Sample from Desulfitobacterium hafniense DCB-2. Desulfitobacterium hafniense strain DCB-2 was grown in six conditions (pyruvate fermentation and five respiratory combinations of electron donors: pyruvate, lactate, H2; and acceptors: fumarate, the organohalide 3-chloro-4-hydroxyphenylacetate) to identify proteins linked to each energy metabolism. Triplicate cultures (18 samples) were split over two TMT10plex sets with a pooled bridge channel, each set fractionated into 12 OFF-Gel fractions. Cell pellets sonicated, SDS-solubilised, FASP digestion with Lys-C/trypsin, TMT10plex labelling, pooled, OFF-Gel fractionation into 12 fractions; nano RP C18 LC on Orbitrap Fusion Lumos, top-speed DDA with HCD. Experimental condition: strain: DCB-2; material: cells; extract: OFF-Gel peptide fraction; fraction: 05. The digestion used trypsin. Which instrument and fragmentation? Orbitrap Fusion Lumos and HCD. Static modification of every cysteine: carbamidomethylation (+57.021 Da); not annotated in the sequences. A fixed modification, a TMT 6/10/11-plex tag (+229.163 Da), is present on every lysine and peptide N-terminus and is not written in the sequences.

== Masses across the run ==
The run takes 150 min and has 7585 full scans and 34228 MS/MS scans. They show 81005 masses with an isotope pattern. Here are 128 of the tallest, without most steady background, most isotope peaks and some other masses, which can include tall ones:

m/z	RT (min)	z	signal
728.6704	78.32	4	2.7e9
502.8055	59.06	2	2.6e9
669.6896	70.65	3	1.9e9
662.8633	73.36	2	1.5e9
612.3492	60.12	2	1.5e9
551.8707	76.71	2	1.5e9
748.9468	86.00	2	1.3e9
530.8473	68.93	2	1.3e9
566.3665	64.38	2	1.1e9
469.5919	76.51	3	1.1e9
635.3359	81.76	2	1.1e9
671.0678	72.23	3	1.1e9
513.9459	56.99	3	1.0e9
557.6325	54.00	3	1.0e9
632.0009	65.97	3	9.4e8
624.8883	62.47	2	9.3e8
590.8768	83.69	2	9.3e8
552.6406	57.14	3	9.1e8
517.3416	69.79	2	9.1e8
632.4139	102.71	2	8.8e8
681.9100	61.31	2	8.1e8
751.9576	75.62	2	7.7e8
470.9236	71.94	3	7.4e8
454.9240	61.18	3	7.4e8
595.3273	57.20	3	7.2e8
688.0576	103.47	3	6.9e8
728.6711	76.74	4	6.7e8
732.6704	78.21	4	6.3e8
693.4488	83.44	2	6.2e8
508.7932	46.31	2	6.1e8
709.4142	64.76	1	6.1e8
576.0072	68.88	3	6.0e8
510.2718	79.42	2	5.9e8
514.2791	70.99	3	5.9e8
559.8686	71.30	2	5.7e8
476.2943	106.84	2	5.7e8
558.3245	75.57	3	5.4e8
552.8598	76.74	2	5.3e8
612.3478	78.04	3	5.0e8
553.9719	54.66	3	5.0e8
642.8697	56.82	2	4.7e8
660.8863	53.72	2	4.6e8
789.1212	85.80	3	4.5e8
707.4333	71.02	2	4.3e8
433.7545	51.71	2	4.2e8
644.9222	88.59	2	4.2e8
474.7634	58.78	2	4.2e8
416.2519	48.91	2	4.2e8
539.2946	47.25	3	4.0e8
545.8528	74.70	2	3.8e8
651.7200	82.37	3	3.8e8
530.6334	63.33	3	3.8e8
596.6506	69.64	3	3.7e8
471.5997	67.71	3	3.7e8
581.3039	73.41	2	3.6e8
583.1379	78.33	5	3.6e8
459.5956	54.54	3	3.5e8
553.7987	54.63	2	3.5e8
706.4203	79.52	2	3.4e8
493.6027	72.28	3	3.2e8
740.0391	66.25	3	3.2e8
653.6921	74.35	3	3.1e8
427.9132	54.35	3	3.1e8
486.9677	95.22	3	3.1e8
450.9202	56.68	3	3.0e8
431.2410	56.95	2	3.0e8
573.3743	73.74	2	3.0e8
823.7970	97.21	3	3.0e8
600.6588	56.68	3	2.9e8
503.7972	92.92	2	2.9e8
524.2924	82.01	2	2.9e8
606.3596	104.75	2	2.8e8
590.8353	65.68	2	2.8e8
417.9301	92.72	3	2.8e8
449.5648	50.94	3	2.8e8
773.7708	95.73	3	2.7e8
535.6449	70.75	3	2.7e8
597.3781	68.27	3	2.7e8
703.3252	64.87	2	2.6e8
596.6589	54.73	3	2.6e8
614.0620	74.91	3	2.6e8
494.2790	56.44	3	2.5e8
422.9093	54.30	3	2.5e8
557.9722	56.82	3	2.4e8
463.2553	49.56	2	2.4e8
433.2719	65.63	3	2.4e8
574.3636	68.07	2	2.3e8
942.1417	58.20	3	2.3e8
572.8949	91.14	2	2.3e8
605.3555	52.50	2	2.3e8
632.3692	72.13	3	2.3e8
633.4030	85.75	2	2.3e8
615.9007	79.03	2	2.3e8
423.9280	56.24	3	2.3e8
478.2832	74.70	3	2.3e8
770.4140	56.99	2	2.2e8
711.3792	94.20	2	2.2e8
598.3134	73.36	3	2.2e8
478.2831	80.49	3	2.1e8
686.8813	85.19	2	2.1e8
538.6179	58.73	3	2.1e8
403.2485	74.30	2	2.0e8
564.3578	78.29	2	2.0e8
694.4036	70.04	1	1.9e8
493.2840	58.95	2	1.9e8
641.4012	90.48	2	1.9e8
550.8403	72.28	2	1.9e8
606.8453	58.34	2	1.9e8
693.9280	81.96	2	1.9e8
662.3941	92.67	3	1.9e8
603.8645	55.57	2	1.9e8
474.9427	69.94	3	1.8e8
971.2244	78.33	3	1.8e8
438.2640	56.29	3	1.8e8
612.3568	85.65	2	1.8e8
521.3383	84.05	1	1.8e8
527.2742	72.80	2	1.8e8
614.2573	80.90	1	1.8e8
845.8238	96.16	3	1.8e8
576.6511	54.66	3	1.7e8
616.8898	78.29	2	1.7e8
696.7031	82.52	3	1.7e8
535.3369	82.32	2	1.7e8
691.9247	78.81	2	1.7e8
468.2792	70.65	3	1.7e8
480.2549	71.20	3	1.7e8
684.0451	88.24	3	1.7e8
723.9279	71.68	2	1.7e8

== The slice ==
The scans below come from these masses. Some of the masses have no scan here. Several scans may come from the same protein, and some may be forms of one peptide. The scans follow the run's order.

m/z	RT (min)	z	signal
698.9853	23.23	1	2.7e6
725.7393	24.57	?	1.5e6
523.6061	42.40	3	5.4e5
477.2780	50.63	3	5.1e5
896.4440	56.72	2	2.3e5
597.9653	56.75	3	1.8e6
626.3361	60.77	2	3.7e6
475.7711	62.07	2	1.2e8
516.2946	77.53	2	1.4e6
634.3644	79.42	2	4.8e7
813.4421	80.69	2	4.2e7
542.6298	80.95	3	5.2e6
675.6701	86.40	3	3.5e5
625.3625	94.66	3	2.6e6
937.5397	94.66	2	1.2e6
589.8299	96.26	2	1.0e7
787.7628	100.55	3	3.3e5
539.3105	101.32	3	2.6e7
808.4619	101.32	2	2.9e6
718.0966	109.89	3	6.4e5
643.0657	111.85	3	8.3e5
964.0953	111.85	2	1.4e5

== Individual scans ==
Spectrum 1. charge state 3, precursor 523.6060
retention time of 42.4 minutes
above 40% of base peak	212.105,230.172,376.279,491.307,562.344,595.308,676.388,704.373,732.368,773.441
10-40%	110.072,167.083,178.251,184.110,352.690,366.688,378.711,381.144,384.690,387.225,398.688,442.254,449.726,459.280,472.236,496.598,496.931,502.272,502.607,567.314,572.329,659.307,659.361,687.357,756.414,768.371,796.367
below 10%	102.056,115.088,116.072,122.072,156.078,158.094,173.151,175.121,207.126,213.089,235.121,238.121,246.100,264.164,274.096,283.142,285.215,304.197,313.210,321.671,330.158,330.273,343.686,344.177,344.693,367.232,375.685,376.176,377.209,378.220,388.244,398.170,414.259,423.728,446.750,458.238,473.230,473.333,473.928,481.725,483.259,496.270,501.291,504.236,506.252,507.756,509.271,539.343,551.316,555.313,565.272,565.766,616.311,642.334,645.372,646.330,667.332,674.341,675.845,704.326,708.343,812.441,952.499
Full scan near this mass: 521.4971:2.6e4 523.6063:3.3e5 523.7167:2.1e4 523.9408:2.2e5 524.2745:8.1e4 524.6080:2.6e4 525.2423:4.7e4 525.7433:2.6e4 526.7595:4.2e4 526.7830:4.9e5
Best hit: M[Oxidation]EH[Oxidation]HPNADK
Reliability: 90%
Close rivals: none
Matched peaks: 376.279 is y1; 491.307 is y2; 562.344 is y3; 676.388 is y4; 773.441 is y5; 387.225 is y5^2; 377.209 is b1; 506.252 is b2; 659.307 is b3; 330.158 is b3^2; 796.367 is b4; 398.688 is b4^2; 504.236 is b6^2; 659.361 is y4-NH3; 756.414 is y5-NH3; 378.220 is y5-H2O^2; 378.711 is y5-NH3^2; 446.750 is y6-H2O^2; 442.254 is b2-CH4SO; 595.308 is b3-CH4SO; 732.368 is b4-CH4SO; 768.371 is a4; 502.272 is parent-CH4SO^3; 283.142 is internal-PNA; 398.170 is internal-PNAD; 102.056 is immonium E; 110.072 is immonium H; 230.172 is whole tag; 502.607 is parent-CH4SO^3 isotope

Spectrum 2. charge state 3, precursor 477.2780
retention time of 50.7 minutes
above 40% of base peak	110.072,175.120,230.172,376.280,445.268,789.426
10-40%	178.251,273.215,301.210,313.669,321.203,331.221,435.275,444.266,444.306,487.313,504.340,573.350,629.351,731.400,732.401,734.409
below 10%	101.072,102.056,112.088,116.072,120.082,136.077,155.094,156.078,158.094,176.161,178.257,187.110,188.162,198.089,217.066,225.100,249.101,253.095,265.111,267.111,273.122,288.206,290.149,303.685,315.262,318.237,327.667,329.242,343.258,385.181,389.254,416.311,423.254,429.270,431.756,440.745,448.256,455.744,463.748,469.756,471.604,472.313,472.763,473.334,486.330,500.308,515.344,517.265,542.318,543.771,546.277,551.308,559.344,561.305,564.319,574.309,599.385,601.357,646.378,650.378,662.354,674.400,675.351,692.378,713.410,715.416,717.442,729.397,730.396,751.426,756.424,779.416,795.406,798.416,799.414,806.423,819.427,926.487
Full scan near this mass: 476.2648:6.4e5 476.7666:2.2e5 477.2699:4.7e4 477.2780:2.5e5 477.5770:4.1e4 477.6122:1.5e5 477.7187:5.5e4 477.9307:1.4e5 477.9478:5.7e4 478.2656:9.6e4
Best hit: TIETDHQK
Reliability: 99%
Close rivals: none
Matched peaks: 376.280 is y1; 504.340 is y2; 321.203 is y3^2; 756.424 is y4; 331.221 is b1; 444.306 is b2; 573.350 is b3; 674.400 is b4; 789.426 is b5; 926.487 is b6; 463.748 is b6^2; 486.330 is y2-H2O; 487.313 is y2-NH3; 416.311 is a2; 471.604 is parent-NH3^3; 715.416 is parent^2; 101.072 is immonium Q; 102.056 is immonium E; 110.072 is immonium H; 230.172 is whole tag

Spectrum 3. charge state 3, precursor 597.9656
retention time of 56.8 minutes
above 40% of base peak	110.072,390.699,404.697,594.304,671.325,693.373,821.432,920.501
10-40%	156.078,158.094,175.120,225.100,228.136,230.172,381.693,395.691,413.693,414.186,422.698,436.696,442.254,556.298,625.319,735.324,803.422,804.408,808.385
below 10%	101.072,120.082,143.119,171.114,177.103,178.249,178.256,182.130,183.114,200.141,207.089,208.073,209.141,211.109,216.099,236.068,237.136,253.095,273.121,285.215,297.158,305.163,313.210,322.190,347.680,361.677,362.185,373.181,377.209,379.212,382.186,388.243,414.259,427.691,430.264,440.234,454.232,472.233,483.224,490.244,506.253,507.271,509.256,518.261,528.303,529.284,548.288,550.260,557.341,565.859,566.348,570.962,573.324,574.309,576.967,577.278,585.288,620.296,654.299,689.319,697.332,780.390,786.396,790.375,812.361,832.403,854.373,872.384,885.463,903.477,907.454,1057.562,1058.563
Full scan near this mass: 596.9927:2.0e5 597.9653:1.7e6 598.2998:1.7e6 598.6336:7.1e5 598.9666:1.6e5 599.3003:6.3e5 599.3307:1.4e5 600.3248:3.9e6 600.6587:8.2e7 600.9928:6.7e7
Best hit: M[Oxidation]ENN[Deamidated]HVQVSQGFR
Reliability: 98%
Close rivals: none
Matched peaks: 175.120 is y1; 322.190 is y2; 379.212 is y3; 507.271 is y4; 594.304 is y5; 693.373 is y6; 821.432 is y7; 920.501 is y8; 1057.562 is y9; 529.284 is y9^2; 377.209 is b1; 506.253 is b2; 620.296 is b3; 735.324 is b4; 872.384 is b5; 436.696 is b5^2; 550.260 is b7^2; 158.094 is y1-NH3; 305.163 is y2-NH3; 362.185 is y3-NH3; 490.244 is y4-NH3; 577.278 is y5-NH3; 803.422 is y7-H2O; 804.408 is y7-NH3; 903.477 is y8-NH3; 442.254 is b2-CH4SO; 556.298 is b3-CH4SO; 671.325 is b4-CH4SO; 808.385 is b5-CH4SO; 854.373 is b5-H2O; 427.691 is b5-H2O^2; 907.454 is b6-CH4SO; 200.141 is internal-VQ-CO; 209.141 is internal-HV-CO; 216.099 is internal-SQ; 225.100 is internal-N[Deamidated]H-CO; 228.136 is internal-VQ; 237.136 is internal-HV; 253.095 is internal-N[Deamidated]H; 273.121 is internal-SQG; 101.072 is immonium Q; 110.072 is immonium H; 120.082 is immonium F; 230.172 is whole tag

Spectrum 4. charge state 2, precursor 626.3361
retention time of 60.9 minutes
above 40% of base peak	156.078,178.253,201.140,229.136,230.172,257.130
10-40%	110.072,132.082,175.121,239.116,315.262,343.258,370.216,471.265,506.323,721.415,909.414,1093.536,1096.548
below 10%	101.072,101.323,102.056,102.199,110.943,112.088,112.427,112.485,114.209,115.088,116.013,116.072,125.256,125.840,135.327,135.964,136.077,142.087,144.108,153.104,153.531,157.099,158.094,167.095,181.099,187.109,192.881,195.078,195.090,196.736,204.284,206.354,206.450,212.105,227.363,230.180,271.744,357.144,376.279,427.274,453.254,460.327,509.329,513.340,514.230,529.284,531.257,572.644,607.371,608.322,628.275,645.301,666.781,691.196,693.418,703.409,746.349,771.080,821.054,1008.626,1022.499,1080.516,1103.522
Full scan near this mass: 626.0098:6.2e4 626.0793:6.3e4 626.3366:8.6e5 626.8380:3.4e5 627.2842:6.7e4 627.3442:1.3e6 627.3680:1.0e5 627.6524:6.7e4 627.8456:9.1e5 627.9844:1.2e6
Best hit: LYTNPSGDR
Reliability: 99%
Close rivals: none
Matched peaks: 175.121 is y1; 531.257 is y5; 645.301 is y6; 746.349 is y7; 909.414 is y8; 343.258 is b1; 506.323 is b2; 607.371 is b3; 721.415 is b4; 158.094 is y1-NH3; 514.230 is y5-NH3; 257.130 is y5-H2O^2; 628.275 is y6-NH3; 703.409 is b4-H2O; 315.262 is a1; 693.418 is a4; 112.088 is immonium R-NH3; 136.077 is immonium Y; 230.172 is whole tag

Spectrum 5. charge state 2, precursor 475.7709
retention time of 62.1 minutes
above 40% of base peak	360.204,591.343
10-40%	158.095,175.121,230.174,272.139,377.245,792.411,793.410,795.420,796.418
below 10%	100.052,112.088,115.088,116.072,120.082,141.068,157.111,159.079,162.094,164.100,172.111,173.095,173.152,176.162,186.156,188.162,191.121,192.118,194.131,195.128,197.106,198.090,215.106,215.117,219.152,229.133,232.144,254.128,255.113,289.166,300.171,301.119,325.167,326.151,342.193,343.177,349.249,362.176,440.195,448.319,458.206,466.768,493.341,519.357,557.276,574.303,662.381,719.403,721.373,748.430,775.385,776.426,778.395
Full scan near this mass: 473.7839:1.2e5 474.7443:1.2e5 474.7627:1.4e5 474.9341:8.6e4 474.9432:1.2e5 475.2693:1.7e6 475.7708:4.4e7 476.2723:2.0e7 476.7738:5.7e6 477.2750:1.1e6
Best hit: FVDAGGR
Reliability: 95%
Close rivals: none
Matched peaks: 175.121 is y1; 232.144 is y2; 289.166 is y3; 360.204 is y4; 574.303 is y6; 377.245 is b1; 591.343 is b3; 662.381 is b4; 719.403 is b5; 776.426 is b6; 157.111 is y1-H2O; 158.095 is y1-NH3; 215.117 is y2-NH3; 272.139 is y3-NH3; 342.193 is y4-H2O; 343.177 is y4-NH3; 458.206 is y5-NH3; 557.276 is y6-NH3; 349.249 is a1; 448.319 is a2; 748.430 is a6; 466.768 is parent-H2O^2; 215.106 is internal-VD; 301.119 is internal-DAGG; 112.088 is immonium R-NH3; 120.082 is immonium F; 230.174 is whole tag

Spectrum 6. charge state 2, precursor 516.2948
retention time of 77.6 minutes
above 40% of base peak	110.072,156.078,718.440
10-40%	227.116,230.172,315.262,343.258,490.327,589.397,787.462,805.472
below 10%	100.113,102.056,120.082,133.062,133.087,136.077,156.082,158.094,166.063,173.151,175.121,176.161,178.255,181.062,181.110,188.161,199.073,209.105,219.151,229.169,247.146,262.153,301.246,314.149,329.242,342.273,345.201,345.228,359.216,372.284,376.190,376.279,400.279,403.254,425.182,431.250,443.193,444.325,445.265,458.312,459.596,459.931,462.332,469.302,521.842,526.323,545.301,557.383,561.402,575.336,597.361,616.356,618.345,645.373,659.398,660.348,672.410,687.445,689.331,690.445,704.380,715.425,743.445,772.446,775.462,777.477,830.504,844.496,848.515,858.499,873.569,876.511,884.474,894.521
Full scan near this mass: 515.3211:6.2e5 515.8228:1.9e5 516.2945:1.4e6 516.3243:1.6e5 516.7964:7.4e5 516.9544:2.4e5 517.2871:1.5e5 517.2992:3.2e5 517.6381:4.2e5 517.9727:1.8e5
Best hit: IFVESAH
Reliability: 98%
Close rivals: none
Matched peaks: 156.078 is y1; 227.116 is y2; 314.149 is y3; 443.193 is y4; 689.331 is y6; 343.258 is b1; 490.327 is b2; 589.397 is b3; 718.440 is b4; 805.472 is b5; 876.511 is b6; 209.105 is y2-H2O; 425.182 is y4-H2O; 787.462 is b5-H2O; 858.499 is b6-H2O; 315.262 is a1; 462.332 is a2; 561.402 is a3; 690.445 is a4; 777.477 is a5; 848.515 is a6; 219.151 is internal-FV-CO; 247.146 is internal-FV; 376.190 is internal-FVE; 102.056 is immonium E; 110.072 is immonium H; 120.082 is immonium F; 230.172 is whole tag

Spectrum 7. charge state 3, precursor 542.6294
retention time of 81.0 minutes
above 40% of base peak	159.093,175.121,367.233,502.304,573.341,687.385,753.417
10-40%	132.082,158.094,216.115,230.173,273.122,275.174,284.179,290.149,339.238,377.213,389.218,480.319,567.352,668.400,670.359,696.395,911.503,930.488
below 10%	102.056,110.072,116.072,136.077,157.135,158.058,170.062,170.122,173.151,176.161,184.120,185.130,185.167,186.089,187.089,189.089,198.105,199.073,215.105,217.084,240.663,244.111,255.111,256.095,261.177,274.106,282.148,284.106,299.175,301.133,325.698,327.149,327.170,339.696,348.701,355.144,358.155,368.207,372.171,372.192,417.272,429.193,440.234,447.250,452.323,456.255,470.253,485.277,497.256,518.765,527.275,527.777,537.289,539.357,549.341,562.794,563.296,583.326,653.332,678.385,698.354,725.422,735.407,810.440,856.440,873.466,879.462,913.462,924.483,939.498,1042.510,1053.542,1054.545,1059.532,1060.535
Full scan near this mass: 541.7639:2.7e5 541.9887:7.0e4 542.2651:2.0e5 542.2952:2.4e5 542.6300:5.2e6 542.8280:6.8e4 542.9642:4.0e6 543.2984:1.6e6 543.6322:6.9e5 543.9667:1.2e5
Best hit: HLSEGWNALVDR
Reliability: 99%
Close rivals: none
Matched peaks: 175.121 is y1; 290.149 is y2; 389.218 is y3; 502.304 is y4; 573.341 is y5; 687.385 is y6; 873.466 is y7; 930.488 is y8; 1059.532 is y9; 367.233 is b1; 184.120 is b1^2; 480.319 is b2; 240.663 is b2^2; 567.352 is b3; 284.179 is b3^2; 696.395 is b4; 348.701 is b4^2; 753.417 is b5; 377.213 is b5^2; 939.498 is b6; 470.253 is b6^2; 1053.542 is b7; 527.275 is b7^2; 562.794 is b8^2; 158.094 is y1-NH3; 273.122 is y2-NH3; 372.192 is y3-NH3; 485.277 is y4-NH3; 670.359 is y6-NH3; 856.440 is y7-NH3; 913.462 is y8-NH3; 1042.510 is y9-NH3; 549.341 is b3-H2O; 275.174 is b3-H2O^2; 678.385 is b4-H2O; 339.696 is b4-H2O^2; 735.407 is b5-H2O; 368.207 is b5-H2O^2; 518.765 is b7-NH3^2; 339.238 is a1; 452.323 is a2; 539.357 is a3; 668.400 is a4; 725.422 is a5; 911.503 is a6; 157.135 is internal-AL-CO; 185.130 is internal-AL; 186.089 is internal-NA; 189.089 is internal-SE-CO; 199.073 is internal-SE-H2O; 215.105 is internal-VD; 216.115 is internal-GW-CO; 217.084 is internal-SE; 244.111 is internal-GW; 256.095 is internal-SEG-H2O; 274.106 is internal-SEG; 299.175 is internal-NAL; 301.133 is internal-WN; 358.155 is internal-GWN; 372.171 is internal-WNA; 429.193 is internal-GWNA; 102.056 is immonium E; 110.072 is immonium H; 159.093 is immonium W; 230.173 is whole tag; 527.777 is b7^2 isotope; 563.296 is b8^2 isotope; 1054.545 is b7 isotope; 1060.535 is y9 isotope

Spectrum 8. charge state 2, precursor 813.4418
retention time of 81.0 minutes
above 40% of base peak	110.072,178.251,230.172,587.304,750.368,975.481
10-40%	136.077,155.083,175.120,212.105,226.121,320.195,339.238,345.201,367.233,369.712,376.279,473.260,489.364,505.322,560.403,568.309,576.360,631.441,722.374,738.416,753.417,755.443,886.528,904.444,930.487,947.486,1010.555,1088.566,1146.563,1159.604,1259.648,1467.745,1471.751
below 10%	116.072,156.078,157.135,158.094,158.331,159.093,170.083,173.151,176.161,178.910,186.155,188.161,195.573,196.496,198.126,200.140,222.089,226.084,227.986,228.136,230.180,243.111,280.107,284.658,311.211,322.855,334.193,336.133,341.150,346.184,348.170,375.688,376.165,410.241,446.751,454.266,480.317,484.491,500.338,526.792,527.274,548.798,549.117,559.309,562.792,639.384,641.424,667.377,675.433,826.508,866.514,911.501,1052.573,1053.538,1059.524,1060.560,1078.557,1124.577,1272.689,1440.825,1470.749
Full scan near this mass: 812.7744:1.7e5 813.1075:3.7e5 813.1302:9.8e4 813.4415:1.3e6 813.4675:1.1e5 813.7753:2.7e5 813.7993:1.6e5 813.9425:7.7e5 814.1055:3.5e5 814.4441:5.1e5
The same neutral mass as scan 7, in a different charge state and at about the same time. The peaks in common include that scan's b2, b5, b7, b7^2, b8^2, y1, y8 and y9.
Best hit: HLSEGWNALVDR
Reliability: 99%
Close rivals: none
Matched peaks: 175.120 is y1; 930.487 is y8; 1059.524 is y9; 1146.563 is y10; 1259.648 is y11; 367.233 is b1; 480.317 is b2; 753.417 is b5; 1053.538 is b7; 527.274 is b7^2; 1124.577 is b8; 562.792 is b8^2; 158.094 is y1-NH3; 339.238 is a1; 110.072 is immonium H; 159.093 is immonium W; 230.172 is whole tag

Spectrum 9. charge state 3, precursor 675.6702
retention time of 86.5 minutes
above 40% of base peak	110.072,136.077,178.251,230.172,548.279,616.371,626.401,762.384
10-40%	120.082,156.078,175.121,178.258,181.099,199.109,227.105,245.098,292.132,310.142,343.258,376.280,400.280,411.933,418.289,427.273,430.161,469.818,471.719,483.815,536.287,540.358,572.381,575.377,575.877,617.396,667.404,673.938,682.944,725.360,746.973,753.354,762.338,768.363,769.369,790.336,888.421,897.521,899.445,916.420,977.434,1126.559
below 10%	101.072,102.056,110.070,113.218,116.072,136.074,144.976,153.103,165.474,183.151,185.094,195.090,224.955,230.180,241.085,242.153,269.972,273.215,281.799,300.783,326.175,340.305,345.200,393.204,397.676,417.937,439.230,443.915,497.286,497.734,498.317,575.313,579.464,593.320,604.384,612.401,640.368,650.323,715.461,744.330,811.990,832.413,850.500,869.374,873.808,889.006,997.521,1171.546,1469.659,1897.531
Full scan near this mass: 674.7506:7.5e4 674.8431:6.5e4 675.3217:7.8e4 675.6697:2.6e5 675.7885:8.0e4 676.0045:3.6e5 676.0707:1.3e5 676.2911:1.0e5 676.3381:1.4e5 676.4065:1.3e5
Best hit: M[Dioxidation]ISCYPIHPEVFDR
Reliability: 75%
Close rivals: none
Matched peaks: 175.121 is y1; 536.287 is y4; 762.384 is y6; 899.445 is y7; 393.204 is b1; 593.320 is b3; 753.354 is b4; 916.420 is b5; 1126.559 is b7; 575.313 is b3-H2O; 725.360 is a4; 888.421 is a5; 326.175 is internal-PEV; 102.056 is immonium E; 110.072 is immonium H; 120.082 is immonium F; 136.077 is immonium Y; 230.172 is whole tag

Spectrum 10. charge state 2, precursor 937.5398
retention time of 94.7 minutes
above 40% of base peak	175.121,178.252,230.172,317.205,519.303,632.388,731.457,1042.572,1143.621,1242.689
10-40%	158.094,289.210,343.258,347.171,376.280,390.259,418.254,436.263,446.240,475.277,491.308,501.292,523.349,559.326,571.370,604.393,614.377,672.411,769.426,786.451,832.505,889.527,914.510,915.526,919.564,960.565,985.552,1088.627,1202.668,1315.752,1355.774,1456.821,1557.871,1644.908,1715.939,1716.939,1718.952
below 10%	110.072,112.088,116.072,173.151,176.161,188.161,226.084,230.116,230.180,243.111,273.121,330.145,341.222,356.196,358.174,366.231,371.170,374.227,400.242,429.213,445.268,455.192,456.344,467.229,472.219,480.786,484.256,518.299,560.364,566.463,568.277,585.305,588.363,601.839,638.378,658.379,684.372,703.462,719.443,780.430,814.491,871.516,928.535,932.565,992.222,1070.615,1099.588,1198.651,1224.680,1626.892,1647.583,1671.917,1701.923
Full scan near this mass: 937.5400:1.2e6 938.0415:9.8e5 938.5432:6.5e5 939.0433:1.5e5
Best hit: STTIVTGAQNLLVGDR
Reliability: 99%
Close rivals: none
Matched peaks: 175.121 is y1; 347.171 is y3; 446.240 is y4; 559.326 is y5; 672.411 is y6; 786.451 is y7; 914.510 is y8; 985.552 is y9; 1042.572 is y10; 1143.621 is y11; 1242.689 is y12; 1355.774 is y13; 1456.821 is y14; 1557.871 is y15; 317.205 is b1; 418.254 is b2; 519.303 is b3; 632.388 is b4; 731.457 is b5; 832.505 is b6; 889.527 is b7; 960.565 is b8; 1088.627 is b9; 1202.668 is b10; 1315.752 is b11; 158.094 is y1-NH3; 273.121 is y2-NH3; 330.145 is y3-NH3; 429.213 is y4-NH3; 769.426 is y7-NH3; 1224.680 is y12-H2O; 400.242 is b2-H2O; 501.292 is b3-H2O; 614.377 is b4-H2O; 814.491 is b6-H2O; 871.516 is b7-H2O; 1070.615 is b9-H2O; 289.210 is a1; 390.259 is a2; 491.308 is a3; 604.393 is a4; 703.462 is a5; 932.565 is a8; 928.535 is parent-H2O^2; 230.116 is internal-TGA; 243.111 is internal-QN; 341.222 is internal-NLL; 356.196 is internal-QNL; 358.174 is internal-TGAQ; 371.170 is internal-GAQN; 112.088 is immonium R-NH3; 230.172 is whole tag

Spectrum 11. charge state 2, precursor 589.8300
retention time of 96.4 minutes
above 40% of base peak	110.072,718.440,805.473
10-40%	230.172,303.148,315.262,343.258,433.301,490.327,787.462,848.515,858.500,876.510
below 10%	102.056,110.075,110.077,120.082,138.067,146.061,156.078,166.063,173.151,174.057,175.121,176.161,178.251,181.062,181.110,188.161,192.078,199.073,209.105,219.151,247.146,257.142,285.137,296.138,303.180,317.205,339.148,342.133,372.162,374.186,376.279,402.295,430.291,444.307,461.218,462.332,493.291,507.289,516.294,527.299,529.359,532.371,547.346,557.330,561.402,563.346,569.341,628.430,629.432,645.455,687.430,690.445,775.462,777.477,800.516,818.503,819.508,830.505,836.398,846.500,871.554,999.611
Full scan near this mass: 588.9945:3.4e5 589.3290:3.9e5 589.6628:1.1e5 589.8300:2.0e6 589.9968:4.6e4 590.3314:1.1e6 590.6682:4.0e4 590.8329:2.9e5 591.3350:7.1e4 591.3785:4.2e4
Against scan 6, the neutral mass is about 147.07 Da heavier. The peaks in common include that scan's b1, b2, b4, b5 and b6. Shifted by that mass: that scan's y1 to 303.148 (y2 here), y2 to 374.186 (y3 here), y3 to 461.218 (y4 here), y6 to 836.398 (y7 here).
Best hit: IFVESAHF
Reliability: 98%
Close rivals: none
Matched peaks: 303.148 is y2; 374.186 is y3; 461.218 is y4; 836.398 is y7; 343.258 is b1; 490.327 is b2; 718.440 is b4; 805.473 is b5; 876.510 is b6; 507.289 is b7^2; 285.137 is y2-H2O; 787.462 is b5-H2O; 858.500 is b6-H2O; 315.262 is a1; 462.332 is a2; 561.402 is a3; 690.445 is a4; 777.477 is a5; 848.515 is a6; 181.110 is internal-AH-CO; 209.105 is internal-AH; 219.151 is internal-FV-CO; 247.146 is internal-FV; 296.138 is internal-SAH; 102.056 is immonium E; 110.072 is immonium H; 120.082 is immonium F; 230.172 is whole tag

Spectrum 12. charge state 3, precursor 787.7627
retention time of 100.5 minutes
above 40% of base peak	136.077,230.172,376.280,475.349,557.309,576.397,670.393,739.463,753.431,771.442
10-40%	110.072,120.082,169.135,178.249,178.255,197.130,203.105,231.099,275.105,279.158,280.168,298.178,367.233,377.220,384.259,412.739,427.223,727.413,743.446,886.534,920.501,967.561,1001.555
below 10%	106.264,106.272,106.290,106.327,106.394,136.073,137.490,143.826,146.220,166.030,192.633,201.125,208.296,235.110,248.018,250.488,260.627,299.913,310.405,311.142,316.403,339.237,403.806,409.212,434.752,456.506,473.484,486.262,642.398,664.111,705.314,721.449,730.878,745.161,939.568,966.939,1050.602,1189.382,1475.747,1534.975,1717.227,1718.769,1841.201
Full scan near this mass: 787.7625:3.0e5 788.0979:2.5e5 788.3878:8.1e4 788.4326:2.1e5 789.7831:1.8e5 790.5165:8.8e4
Best hit: HW[Trp->Kynurenin]LTPVTEYDFYTVK
Reliability: 90%
Close rivals: none
Matched peaks: 376.280 is y1; 475.349 is y2; 576.397 is y3; 739.463 is y4; 886.534 is y5; 1001.555 is y6; 367.233 is b1; 557.309 is b2; 279.158 is b2^2; 670.393 is b3; 771.442 is b4; 434.752 is b5^2; 967.561 is b6; 1475.747 is b10; 721.449 is y4-H2O; 753.431 is b4-H2O; 377.220 is b4-H2O^2; 1050.602 is b7-H2O; 339.237 is a1; 642.398 is a3; 743.446 is a4; 939.568 is a6; 169.135 is internal-PV-CO; 197.130 is internal-PV; 201.125 is internal-VT; 203.105 is internal-TE-CO; 231.099 is internal-TE; 280.168 is internal-TPV-H2O; 298.178 is internal-TPV; 311.142 is internal-FY; 427.223 is internal-PVTE; 705.314 is internal-PVTEYD; 110.072 is immonium H; 120.082 is immonium F; 136.077 is immonium Y; 230.172 is whole tag

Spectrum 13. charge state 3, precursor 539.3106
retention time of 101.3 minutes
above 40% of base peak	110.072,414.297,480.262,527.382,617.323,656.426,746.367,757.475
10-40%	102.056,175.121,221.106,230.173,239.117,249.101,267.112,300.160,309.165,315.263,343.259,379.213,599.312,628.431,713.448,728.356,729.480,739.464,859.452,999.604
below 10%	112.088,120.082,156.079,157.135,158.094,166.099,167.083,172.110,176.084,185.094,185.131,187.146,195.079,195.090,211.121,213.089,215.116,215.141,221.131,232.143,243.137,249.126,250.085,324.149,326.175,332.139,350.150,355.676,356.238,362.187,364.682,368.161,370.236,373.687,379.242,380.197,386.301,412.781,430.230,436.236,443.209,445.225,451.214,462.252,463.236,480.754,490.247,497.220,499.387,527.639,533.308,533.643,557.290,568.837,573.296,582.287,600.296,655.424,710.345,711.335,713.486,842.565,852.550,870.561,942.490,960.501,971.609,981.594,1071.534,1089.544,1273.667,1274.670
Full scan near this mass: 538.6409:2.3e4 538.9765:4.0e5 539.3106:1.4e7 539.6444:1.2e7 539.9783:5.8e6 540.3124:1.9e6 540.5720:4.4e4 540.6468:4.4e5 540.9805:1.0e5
Best hit: IALETIEHTFGR
Reliability: 99%
Close rivals: none
Matched peaks: 175.121 is y1; 232.143 is y2; 379.213 is y3; 480.262 is y4; 617.323 is y5; 309.165 is y5^2; 746.367 is y6; 373.687 is y6^2; 859.452 is y7; 430.230 is y7^2; 960.501 is y8; 480.754 is y8^2; 1089.544 is y9; 1273.667 is y11; 343.259 is b1; 414.297 is b2; 527.382 is b3; 656.426 is b4; 757.475 is b5; 870.561 is b6; 999.604 is b7; 568.837 is b8^2; 158.094 is y1-NH3; 215.116 is y2-NH3; 362.187 is y3-NH3; 462.252 is y4-H2O; 463.236 is y4-NH3; 599.312 is y5-H2O; 600.296 is y5-NH3; 300.160 is y5-H2O^2; 728.356 is y6-H2O; 364.682 is y6-H2O^2; 942.490 is y8-H2O; 1071.534 is y9-H2O; 739.464 is b5-H2O; 852.550 is b6-H2O; 981.594 is b7-H2O; 315.263 is a1; 386.301 is a2; 499.387 is a3; 628.431 is a4; 729.480 is a5; 842.565 is a6; 971.609 is a7; 533.308 is parent-H2O^3; 157.135 is internal-AL-CO; 185.131 is internal-AL; 187.146 is internal-TI-CO; 211.121 is internal-HT-CO; 215.141 is internal-TI; 221.106 is internal-HT-H2O; 221.131 is internal-TF-CO; 239.117 is internal-HT; 243.137 is internal-LE; 249.101 is internal-EH-H2O; 249.126 is internal-TF; 267.112 is internal-EH; 350.150 is internal-EHT-H2O; 368.161 is internal-EHT; 380.197 is internal-IEH; 443.209 is internal-HTFG; 102.056 is immonium E; 110.072 is immonium H; 112.088 is immonium R-NH3; 120.082 is immonium F; 230.173 is whole tag; 1274.670 is y11 isotope

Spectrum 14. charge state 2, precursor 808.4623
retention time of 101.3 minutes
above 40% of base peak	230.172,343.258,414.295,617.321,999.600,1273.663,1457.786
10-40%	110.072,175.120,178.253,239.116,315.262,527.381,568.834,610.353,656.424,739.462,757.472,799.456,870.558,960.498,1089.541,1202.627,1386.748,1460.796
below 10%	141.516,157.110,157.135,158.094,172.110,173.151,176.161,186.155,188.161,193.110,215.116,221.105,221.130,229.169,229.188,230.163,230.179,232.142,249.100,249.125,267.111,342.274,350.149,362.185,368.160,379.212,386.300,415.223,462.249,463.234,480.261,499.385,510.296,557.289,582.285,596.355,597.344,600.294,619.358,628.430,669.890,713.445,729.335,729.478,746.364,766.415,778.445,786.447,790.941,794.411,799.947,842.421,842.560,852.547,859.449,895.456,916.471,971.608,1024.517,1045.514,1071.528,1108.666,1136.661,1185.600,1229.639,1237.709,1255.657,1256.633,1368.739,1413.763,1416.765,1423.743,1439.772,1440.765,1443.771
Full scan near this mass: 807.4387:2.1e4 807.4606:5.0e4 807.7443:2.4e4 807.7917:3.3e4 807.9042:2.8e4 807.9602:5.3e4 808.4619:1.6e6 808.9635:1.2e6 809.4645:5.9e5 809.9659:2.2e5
The same neutral mass as scan 13, in a different charge state and at about the same time. The peaks in common include that scan's y3, y4, y5, y6, y7, y8, y9 and y11.
Best hit: IALETIEHTFGR
Reliability: 99%
Close rivals: none
Matched peaks: 175.120 is y1; 232.142 is y2; 379.212 is y3; 480.261 is y4; 617.321 is y5; 746.364 is y6; 859.449 is y7; 960.498 is y8; 1089.541 is y9; 1202.627 is y10; 1273.663 is y11; 343.258 is b1; 414.295 is b2; 527.381 is b3; 656.424 is b4; 757.472 is b5; 870.558 is b6; 999.600 is b7; 1136.661 is b8; 568.834 is b8^2; 1237.709 is b9; 619.358 is b9^2; 157.110 is y1-H2O; 158.094 is y1-NH3; 215.116 is y2-NH3; 362.185 is y3-NH3; 462.249 is y4-H2O; 463.234 is y4-NH3; 600.294 is y5-NH3; 729.335 is y6-NH3; 842.421 is y7-NH3; 1071.528 is y9-H2O; 1185.600 is y10-NH3; 1255.657 is y11-H2O; 1256.633 is y11-NH3; 739.462 is b5-H2O; 852.547 is b6-H2O; 610.353 is b9-H2O^2; 315.262 is a1; 386.300 is a2; 499.385 is a3; 628.430 is a4; 729.478 is a5; 842.560 is a6; 971.608 is a7; 1108.666 is a8; 799.456 is parent-H2O^2; 799.947 is parent-NH3^2; 221.105 is internal-HT-H2O; 221.130 is internal-TF-CO; 239.116 is internal-HT; 249.100 is internal-EH-H2O; 249.125 is internal-TF; 267.111 is internal-EH; 350.149 is internal-EHT-H2O; 368.160 is internal-EHT; 415.223 is internal-ALET; 110.072 is immonium H; 230.172 is whole tag

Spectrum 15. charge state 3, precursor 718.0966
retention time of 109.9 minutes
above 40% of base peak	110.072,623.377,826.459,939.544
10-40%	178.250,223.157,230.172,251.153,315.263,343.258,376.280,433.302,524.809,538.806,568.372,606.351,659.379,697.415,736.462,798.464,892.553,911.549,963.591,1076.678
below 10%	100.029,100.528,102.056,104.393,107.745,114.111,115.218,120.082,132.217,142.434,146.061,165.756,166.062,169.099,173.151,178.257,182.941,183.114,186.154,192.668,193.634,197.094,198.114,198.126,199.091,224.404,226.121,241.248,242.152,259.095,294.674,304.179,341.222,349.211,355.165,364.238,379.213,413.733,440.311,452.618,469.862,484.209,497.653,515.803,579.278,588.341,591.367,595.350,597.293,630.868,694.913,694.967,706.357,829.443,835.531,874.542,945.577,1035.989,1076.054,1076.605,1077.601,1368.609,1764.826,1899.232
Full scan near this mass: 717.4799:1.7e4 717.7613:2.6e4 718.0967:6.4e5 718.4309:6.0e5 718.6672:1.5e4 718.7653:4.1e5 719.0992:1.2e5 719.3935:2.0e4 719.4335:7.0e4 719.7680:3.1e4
Best hit: LPQEELHLAGVIW[Trp->Kynurenin]GK
Reliability: 90%
Close rivals: none
Matched peaks: 376.280 is y1; 433.302 is y2; 623.377 is y3; 736.462 is y4; 835.531 is y5; 892.553 is y6; 963.591 is y7; 1076.678 is y8; 343.258 is b1; 440.311 is b2; 568.372 is b3; 697.415 is b4; 826.459 is b5; 939.544 is b6; 1076.605 is b7; 538.806 is b7^2; 595.350 is b8^2; 630.868 is b9^2; 659.379 is b10^2; 606.351 is y3-NH3; 315.263 is a1; 798.464 is a5; 911.549 is a6; 198.126 is internal-PQ-CO; 223.157 is internal-LH-CO; 226.121 is internal-PQ; 242.152 is internal-LAG; 251.153 is internal-LH; 259.095 is internal-EE; 341.222 is internal-LAGV; 355.165 is internal-PQE; 364.238 is internal-LHL; 379.213 is internal-HLAG; 484.209 is internal-PQEE; 597.293 is internal-PQEEL; 102.056 is immonium E; 110.072 is immonium H; 230.172 is whole tag; 1077.601 is b7 isotope

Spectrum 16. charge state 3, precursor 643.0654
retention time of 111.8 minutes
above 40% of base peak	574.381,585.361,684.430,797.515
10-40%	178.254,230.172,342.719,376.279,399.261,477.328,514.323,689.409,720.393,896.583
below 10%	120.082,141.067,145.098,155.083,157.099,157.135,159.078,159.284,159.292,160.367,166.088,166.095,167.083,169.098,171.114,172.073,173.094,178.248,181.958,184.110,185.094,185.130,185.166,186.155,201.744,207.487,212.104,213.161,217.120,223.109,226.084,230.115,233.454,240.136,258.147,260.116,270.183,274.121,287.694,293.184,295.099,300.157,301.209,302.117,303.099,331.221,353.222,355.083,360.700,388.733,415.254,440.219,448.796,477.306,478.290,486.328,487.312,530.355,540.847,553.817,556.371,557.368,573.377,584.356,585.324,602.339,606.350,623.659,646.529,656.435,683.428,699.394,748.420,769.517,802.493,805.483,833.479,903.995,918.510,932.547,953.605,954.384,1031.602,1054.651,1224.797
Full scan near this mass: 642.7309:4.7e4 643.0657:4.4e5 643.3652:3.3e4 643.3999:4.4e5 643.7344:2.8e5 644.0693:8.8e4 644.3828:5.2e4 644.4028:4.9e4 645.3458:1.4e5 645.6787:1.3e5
Best hit: ANVAVLVGTALDPTK
Reliability: 99%
Close rivals: none
Matched peaks: 376.279 is y1; 477.328 is y2; 574.381 is y3; 287.694 is y3^2; 689.409 is y4; 802.493 is y5; 1031.602 is y8; 301.209 is b1; 415.254 is b2; 514.323 is b3; 585.361 is b4; 684.430 is b5; 797.515 is b6; 896.583 is b7; 953.605 is b8; 1054.651 is b9; 556.371 is y3-H2O; 805.483 is y14-NH3^2; 486.328 is a3; 557.368 is a4; 656.435 is a5; 769.517 is a6; 141.067 is internal-GT-H2O; 145.098 is internal-TA-CO; 155.083 is internal-TA-H2O; 157.099 is internal-VG; 157.135 is internal-AL-CO; 159.078 is internal-GT; 171.114 is internal-VA; 173.094 is internal-TA; 185.130 is internal-AL; 185.166 is internal-VL-CO; 212.104 is internal-GTA-H2O; 213.161 is internal-VL; 230.115 is internal-GTA; 240.136 is internal-VGT-H2O; 258.147 is internal-VGT; 270.183 is internal-VAV; 300.157 is internal-ALD; 230.172 is whole tag

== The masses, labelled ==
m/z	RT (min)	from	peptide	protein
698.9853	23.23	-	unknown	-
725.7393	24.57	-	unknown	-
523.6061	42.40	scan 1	M[Oxidation]EH[Oxidation]HPNADK	pheT
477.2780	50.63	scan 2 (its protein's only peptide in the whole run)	TIETDHQK	DUF4130 domain-containing protein (B8FR23) (rests on one peptide)
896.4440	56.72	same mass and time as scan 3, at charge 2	M[Oxidation]ENN[Deamidated]HVQVSQGFR	Swt1-like HEPN domain-containing protein (B8FV58)
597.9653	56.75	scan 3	M[Oxidation]ENN[Deamidated]HVQVSQGFR	Swt1-like HEPN domain-containing protein (B8FV58)
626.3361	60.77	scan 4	LYTNPSGDR	Swt1-like HEPN domain-containing protein (B8FV58)
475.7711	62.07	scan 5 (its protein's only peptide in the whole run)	FVDAGGR	rpmE (rests on one peptide)
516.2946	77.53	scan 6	IFVESAH	pheT
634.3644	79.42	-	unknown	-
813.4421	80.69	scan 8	HLSEGWNALVDR	Swt1-like HEPN domain-containing protein (B8FV58)
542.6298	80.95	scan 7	HLSEGWNALVDR	Swt1-like HEPN domain-containing protein (B8FV58)
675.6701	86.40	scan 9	M[Dioxidation]ISCYPIHPEVFDR (uncertain)	Swt1-like HEPN domain-containing protein (B8FV58), if the peptide is right
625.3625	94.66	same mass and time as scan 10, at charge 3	STTIVTGAQNLLVGDR	pheT
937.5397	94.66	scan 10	STTIVTGAQNLLVGDR	pheT
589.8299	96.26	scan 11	IFVESAHF	pheT
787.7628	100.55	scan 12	HW[Trp->Kynurenin]LTPVTEYDFYTVK	pheT
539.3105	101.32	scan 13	IALETIEHTFGR	Swt1-like HEPN domain-containing protein (B8FV58)
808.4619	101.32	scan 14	IALETIEHTFGR	Swt1-like HEPN domain-containing protein (B8FV58)
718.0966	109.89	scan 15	LPQEELHLAGVIW[Trp->Kynurenin]GK	pheT
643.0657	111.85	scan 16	ANVAVLVGTALDPTK	Swt1-like HEPN domain-containing protein (B8FV58)
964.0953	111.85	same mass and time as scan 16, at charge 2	ANVAVLVGTALDPTK	Swt1-like HEPN domain-containing protein (B8FV58)

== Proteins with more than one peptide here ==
- Scans 1, 6, 10, 11, 12 and 15: 6 peptides of Phenylalanine--tRNA ligase beta subunit (pheT, B8G0L9). These scans cover residues 53-61, 73-88, 339-346, 592-606 and 610-624 of its 801 residues.
- Scans 3, 4, 7, 8, 13, 14 and 16: 5 peptides of Swt1-like HEPN domain-containing protein (Dhaf_0639, B8FV58). These scans cover residues 1-13, 306-320, 446-457, 589-600 and 681-689 of its 1137 residues. Scan 9 may belong here too.